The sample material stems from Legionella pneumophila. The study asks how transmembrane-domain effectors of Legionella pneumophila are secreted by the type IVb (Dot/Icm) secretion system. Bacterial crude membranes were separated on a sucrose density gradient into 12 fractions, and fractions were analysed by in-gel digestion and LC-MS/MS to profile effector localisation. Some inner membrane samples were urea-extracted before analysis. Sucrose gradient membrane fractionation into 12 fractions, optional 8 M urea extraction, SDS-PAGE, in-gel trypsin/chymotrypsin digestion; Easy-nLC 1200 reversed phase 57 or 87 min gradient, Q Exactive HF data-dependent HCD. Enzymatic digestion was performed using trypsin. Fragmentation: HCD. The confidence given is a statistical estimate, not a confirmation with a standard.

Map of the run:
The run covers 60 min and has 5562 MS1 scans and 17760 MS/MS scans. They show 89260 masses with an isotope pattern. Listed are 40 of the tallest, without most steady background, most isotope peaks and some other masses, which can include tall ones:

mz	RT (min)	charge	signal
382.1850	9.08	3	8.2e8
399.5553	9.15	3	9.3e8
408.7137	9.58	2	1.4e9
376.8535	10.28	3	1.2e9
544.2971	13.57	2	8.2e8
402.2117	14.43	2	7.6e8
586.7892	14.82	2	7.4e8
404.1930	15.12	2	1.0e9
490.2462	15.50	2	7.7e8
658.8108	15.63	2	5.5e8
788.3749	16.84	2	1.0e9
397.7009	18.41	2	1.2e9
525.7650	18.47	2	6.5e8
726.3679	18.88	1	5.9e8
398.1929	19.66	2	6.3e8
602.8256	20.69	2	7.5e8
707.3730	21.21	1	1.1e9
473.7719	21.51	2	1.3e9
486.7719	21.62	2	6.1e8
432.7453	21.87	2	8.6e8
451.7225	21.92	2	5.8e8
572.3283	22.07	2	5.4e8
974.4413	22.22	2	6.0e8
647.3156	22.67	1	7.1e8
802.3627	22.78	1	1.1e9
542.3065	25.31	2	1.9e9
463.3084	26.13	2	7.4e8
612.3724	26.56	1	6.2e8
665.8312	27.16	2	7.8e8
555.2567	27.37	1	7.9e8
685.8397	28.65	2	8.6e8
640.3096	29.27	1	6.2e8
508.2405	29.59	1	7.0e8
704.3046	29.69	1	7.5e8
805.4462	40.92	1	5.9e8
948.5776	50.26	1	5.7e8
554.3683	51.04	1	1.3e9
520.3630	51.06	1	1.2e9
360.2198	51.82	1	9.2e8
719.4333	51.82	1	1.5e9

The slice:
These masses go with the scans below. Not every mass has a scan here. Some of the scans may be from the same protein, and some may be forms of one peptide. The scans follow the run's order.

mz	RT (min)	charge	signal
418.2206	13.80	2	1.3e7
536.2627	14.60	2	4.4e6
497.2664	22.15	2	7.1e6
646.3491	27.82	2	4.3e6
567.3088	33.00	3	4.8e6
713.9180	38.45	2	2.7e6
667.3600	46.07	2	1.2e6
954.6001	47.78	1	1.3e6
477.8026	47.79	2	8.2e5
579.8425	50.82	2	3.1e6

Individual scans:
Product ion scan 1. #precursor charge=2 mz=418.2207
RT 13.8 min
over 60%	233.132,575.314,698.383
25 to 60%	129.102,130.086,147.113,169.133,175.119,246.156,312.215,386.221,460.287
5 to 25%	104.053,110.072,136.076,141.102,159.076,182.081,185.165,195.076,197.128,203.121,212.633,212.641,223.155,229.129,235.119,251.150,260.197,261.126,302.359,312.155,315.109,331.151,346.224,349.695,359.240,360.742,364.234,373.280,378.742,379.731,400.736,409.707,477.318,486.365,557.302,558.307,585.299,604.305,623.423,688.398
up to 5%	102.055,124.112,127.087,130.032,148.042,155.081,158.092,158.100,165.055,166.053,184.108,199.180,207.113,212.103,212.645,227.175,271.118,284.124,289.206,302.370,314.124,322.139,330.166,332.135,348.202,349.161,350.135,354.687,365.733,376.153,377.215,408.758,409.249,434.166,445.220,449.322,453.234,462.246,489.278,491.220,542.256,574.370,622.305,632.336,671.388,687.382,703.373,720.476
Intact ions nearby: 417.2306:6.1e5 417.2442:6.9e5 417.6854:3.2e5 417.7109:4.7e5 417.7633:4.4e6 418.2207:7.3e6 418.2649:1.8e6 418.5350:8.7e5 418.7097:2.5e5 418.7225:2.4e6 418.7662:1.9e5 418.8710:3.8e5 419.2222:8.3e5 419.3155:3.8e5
Candidate peptides:
1) M[+15.9949]LDTIAR [firm, 99%]
Assigned peaks: {"immonium M": 104.053, "y1-NH3": 158.092, "y1": 175.119, "b2-CH4SO": 197.128, "y2-NH3": 229.129, "a2": 233.132, "y2": 246.156, "b2": 261.126, "b3-CH4SO": 312.155, "internal LDT": 330.166, "y3": 359.240, "b3": 376.153, "parent-CH4SO²⁺": 386.221, "parent-NH3²⁺": 409.707, "y4": 460.287, "y5-H2O": 557.302, "y5": 575.314, "y6": 688.398}

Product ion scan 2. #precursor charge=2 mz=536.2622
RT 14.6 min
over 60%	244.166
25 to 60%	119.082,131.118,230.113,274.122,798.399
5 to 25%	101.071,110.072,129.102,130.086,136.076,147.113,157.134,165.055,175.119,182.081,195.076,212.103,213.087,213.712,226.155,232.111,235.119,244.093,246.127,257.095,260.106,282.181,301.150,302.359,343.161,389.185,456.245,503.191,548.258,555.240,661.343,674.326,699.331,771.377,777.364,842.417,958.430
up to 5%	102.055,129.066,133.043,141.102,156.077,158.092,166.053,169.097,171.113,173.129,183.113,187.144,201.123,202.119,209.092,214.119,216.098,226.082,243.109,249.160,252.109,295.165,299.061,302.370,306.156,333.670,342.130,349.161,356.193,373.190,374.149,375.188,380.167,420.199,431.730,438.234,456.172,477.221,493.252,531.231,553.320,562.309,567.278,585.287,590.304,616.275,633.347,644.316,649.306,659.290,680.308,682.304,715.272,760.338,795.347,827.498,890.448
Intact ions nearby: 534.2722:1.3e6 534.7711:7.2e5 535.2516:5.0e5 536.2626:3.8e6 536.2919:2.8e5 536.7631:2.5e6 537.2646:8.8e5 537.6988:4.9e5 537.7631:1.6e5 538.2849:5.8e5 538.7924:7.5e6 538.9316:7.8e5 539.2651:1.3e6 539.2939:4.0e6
Candidate peptides:
1) LC[+57.0215]VNEPDPK [firm, 99%]
Assigned peaks: {"immonium E": 102.055, "y1-H2O": 129.102, "y1-NH3": 130.086, "immonium C(cam)": 133.043, "y1": 147.113, "y2-H2O": 226.155, "y2": 244.166, "a2": 246.127, "b2": 274.122, "internal EPD": 342.130, "internal VNE": 343.161, "b3": 373.190, "internal C[+57.0215]VN": 374.149, "y4-H2O": 438.234, "internal NEPD": 456.172, "y4": 456.245, "internal C[+57.0215]VNE": 503.191, "y5-H2O": 567.278, "y5": 585.287, "b5": 616.275, "y6-NH3": 682.304, "y6": 699.331, "y7": 798.399, "y8": 958.430}

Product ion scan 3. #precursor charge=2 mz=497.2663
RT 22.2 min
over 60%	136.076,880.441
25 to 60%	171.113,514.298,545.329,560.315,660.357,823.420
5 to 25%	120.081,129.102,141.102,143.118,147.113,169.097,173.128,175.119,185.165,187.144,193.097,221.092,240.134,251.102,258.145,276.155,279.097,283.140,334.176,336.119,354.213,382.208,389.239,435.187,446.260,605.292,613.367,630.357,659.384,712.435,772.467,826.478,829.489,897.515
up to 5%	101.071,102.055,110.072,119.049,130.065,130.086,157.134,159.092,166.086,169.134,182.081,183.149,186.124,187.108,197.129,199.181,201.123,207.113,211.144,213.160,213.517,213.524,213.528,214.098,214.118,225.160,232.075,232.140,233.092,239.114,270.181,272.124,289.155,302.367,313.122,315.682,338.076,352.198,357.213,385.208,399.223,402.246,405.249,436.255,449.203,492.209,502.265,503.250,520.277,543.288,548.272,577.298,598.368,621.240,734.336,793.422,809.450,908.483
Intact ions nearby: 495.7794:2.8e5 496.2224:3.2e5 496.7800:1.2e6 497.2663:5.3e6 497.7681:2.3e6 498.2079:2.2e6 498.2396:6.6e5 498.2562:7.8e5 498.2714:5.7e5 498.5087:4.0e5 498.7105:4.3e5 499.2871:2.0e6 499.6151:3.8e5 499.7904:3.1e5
Candidate peptides:
1) LGYDVGIEK [firm, 99%]
Assigned peaks: {"immonium E": 102.055, "y1-H2O": 129.102, "y1-NH3": 130.086, "immonium Y": 136.076, "a2": 143.118, "y1": 147.113, "b2": 171.113, "internal GY-CO": 193.097, "internal GY": 221.092, "internal YD-CO": 251.102, "y2-H2O": 258.145, "internal VGI": 270.181, "internal DVG": 272.124, "y2": 276.155, "internal YD": 279.097, "b3": 334.176, "internal GYD": 336.119, "internal DVGI": 385.208, "y3": 389.239, "internal VGIE": 399.223, "internal GYDV": 435.187, "y4": 446.260, "b4": 449.203, "a5": 520.277, "y5": 545.329, "b5": 548.272, "a6": 577.298, "b6": 605.292, "y6": 660.357, "y7": 823.420, "y8": 880.441}

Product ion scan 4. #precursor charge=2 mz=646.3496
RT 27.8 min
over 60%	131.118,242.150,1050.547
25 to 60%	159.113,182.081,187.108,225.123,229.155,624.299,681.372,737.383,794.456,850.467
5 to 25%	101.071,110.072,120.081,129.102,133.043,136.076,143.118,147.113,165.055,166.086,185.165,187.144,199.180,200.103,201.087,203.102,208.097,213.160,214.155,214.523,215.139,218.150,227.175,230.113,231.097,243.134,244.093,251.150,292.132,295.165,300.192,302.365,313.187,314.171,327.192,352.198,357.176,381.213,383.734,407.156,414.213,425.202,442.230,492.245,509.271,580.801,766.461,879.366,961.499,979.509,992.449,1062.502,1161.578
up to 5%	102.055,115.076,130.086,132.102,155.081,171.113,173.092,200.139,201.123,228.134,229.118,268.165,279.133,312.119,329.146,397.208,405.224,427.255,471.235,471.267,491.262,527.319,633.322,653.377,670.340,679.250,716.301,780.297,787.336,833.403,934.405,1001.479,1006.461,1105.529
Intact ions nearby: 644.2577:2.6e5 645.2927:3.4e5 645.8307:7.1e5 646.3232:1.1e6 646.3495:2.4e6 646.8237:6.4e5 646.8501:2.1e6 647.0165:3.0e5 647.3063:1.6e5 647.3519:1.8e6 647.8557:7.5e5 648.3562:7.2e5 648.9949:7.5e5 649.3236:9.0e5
Candidate peptides:
1) LQAELIDQYAK [firm, 99%]
Assigned peaks: {"immonium Q": 101.071, "immonium E": 102.055, "y1-H2O": 129.102, "y1-NH3": 130.086, "immonium Y": 136.076, "y1": 147.113, "y2-H2O": 200.139, "y2-NH3": 201.123, "a2": 214.155, "y2": 218.150, "b2-NH3": 225.123, "b2": 242.150, "b3": 313.187, "internal AEL": 314.171, "internal QAE": 329.146, "internal IDQ": 357.176, "y3": 381.213, "internal DQY": 407.156, "b4-NH3": 425.202, "internal AELI": 427.255, "b4": 442.230, "y4-H2O": 491.262, "y4-NH3": 492.245, "y4": 509.271, "y10-H2O²⁺": 580.801, "y5": 624.299, "y6": 737.383, "y7": 850.467, "y8-H2O": 961.499, "y8": 979.509, "y9": 1050.547, "y10-NH3": 1161.578}

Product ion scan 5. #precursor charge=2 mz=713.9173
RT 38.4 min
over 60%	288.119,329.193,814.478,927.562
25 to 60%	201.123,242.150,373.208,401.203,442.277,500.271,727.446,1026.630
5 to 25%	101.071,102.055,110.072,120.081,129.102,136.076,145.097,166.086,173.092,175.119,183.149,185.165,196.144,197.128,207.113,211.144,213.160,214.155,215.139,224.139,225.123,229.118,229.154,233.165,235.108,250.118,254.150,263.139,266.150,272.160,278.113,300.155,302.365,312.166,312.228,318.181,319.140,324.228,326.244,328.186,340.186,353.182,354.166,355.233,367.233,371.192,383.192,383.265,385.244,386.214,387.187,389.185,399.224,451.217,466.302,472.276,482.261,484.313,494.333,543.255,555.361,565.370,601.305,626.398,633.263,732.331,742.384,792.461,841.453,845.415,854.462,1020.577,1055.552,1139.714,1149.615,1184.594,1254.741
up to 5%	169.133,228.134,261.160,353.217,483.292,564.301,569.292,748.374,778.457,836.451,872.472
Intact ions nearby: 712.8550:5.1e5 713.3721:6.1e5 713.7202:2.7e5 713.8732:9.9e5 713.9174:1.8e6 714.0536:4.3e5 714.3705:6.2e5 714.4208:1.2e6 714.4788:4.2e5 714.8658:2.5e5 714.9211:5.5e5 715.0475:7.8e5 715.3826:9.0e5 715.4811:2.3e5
Candidate peptides:
1) TADIVISTALIPGR [firm, 99%]
Assigned peaks: {"a2": 145.097, "b2": 173.092, "y1": 175.119, "internal IP-CO": 183.149, "internal IV-CO": 185.165, "internal IS": 201.123, "internal IP": 211.144, "internal IV": 213.160, "internal DI": 229.118, "b3": 288.119, "internal ADI": 300.155, "y3-NH3": 312.166, "internal LIP": 324.228, "internal IVI": 326.244, "internal DIV": 328.186, "y3": 329.193, "a4": 373.208, "b4-H2O": 383.192, "internal ADIV": 399.224, "b4": 401.203, "y4": 442.277, "a5": 472.276, "b5-H2O": 482.261, "b5": 500.271, "y5": 555.361, "y6": 626.398, "y7": 727.446, "y8": 814.478, "b9-H2O": 854.462, "b9": 872.472, "y9": 927.562, "y10": 1026.630, "y11": 1139.714, "y12": 1254.741}

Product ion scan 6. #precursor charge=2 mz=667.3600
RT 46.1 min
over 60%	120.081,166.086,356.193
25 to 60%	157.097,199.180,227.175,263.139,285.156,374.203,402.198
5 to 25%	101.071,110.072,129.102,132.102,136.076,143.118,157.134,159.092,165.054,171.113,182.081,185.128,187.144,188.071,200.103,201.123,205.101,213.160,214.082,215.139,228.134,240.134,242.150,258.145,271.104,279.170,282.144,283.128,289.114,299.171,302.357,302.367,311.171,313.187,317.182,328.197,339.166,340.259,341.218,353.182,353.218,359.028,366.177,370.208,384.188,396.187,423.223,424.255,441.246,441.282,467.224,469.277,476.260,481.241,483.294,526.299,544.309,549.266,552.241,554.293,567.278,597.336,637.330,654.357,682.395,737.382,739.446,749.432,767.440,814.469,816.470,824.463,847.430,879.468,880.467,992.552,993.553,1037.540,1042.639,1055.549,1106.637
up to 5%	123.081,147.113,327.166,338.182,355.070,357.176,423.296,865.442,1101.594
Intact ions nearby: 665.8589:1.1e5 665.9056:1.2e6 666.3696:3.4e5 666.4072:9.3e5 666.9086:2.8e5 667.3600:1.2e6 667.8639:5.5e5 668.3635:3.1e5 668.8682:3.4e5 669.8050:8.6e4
Candidate peptides:
1) GVQALQGIGSSGLF [firm, 99%]
Assigned peaks: {"immonium Q": 101.071, "immonium F": 120.081, "a2": 129.102, "b2": 157.097, "y1": 166.086, "internal GIG": 228.134, "internal IGS-H2O": 240.134, "internal IGS": 258.145, "y2": 279.170, "b3": 285.156, "internal GSSG": 289.114, "internal VQA": 299.171, "internal QAL": 313.187, "a4": 328.197, "b4-H2O": 338.182, "b4-NH3": 339.166, "b4": 356.193, "internal ALQG": 370.208, "y4": 423.223, "internal QALQ": 441.246, "a5": 441.282, "b5": 469.277, "y6-H2O": 549.266, "y6": 567.278, "b6": 597.336, "b7-NH3": 637.330, "b7": 654.357, "y8": 737.382, "a8": 739.446, "b8-H2O": 749.432, "b8": 767.440, "b9": 824.463, "y9-H2O": 847.430, "y9": 865.442, "b12-H2O": 1037.540, "b12": 1055.549}

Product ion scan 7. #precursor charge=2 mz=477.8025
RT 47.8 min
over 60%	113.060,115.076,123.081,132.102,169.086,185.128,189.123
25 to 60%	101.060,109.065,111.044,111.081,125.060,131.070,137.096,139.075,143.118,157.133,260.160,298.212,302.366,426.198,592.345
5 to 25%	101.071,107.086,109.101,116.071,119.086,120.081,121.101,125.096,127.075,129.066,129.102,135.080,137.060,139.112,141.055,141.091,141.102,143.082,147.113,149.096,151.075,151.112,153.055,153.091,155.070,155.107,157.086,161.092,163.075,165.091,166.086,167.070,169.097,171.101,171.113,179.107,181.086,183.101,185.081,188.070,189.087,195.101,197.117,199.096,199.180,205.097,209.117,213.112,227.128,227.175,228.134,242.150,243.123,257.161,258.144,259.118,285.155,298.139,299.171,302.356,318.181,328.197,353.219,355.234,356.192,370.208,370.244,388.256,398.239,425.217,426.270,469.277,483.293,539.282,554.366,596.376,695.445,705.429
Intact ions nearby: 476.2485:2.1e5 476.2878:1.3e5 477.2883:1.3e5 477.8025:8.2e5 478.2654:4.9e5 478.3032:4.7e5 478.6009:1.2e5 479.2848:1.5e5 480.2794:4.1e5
Candidate peptides:
1) ALILGAGVAGL [firm, 99%]
Assigned peaks: {"y1": 132.102, "a2": 157.133, "y2-H2O": 171.113, "b2": 185.128, "y2": 189.123, "y3-H2O": 242.150, "y3": 260.160, "b3": 298.212, "b7": 596.376, "b8": 695.445}

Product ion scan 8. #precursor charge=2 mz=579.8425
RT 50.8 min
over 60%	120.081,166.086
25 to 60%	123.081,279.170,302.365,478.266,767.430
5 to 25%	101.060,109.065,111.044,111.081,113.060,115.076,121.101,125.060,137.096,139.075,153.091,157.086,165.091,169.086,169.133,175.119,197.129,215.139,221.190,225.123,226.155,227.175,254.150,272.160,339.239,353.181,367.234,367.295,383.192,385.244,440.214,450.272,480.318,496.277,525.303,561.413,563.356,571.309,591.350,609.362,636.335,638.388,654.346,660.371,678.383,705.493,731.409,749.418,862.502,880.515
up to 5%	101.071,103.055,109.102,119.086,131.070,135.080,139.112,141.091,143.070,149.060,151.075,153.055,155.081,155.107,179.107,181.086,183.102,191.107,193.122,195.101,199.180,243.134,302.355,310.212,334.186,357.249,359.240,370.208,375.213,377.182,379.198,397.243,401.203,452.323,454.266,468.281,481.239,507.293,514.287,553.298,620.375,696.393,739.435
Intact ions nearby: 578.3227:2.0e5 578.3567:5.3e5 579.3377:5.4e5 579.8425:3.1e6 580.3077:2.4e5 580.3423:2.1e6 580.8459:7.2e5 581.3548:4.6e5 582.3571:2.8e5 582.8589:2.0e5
Candidate peptides:
1) ELGPVISALLF [firm, 99%]
Assigned peaks: {"immonium F": 120.081, "internal GP": 155.081, "y1": 166.086, "internal PV-CO": 169.133, "internal PV": 197.129, "internal LL-CO": 199.180, "a2": 215.139, "b2-H2O": 225.123, "internal LL": 227.175, "b2": 243.134, "internal GPV": 254.150, "a3": 272.160, "y2": 279.170, "internal PVI": 310.212, "internal LGPV": 367.234, "b4-H2O": 379.198, "internal ISAL": 385.244, "internal PVIS": 397.243, "a5": 468.281, "b5-H2O": 478.266, "b5": 496.277, "b6-H2O": 591.350, "b6": 609.362, "b7-H2O": 678.383, "b7": 696.393, "a8": 739.435, "b8-H2O": 749.418, "b8": 767.430, "b9-H2O": 862.502, "b9": 880.515}

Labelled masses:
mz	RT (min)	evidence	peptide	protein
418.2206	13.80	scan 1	M[+15.9949]LDTIAR	Intermembrane phospholipid transport system permease protein MlaE (A0A378K6B1)
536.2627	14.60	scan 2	LC[+57.0215]VNEPDPK	pntAa
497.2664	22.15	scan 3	LGYDVGIEK	pntAa
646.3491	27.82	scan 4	LQAELIDQYAK	pntAa
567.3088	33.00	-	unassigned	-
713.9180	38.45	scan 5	TADIVISTALIPGR	pntAa
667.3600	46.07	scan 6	GVQALQGIGSSGLF	Intermembrane phospholipid transport system permease protein MlaE (A0A378K6B1)
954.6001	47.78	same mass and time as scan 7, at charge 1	ALILGAGVAGL	pntAa
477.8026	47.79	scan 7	ALILGAGVAGL	pntAa
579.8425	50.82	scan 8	ELGPVISALLF	Intermembrane phospholipid transport system permease protein MlaE (A0A378K6B1)

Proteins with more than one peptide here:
- Scans 1, 6 and 8: 3 peptides of Intermembrane phospholipid transport system permease protein MlaE (ttg2B_1, A0A378K6B1). These scans cover residues 1-7, 12-25 and 97-107 of its 260 residues.
- Scans 2, 3, 4, 5 and 7: 5 peptides of NAD(P) transhydrogenase subunit alpha part 1 (pntAa, Q5ZX56). These scans cover residues 28-36, 71-79, 169-179 and 238-262 of its 377 residues.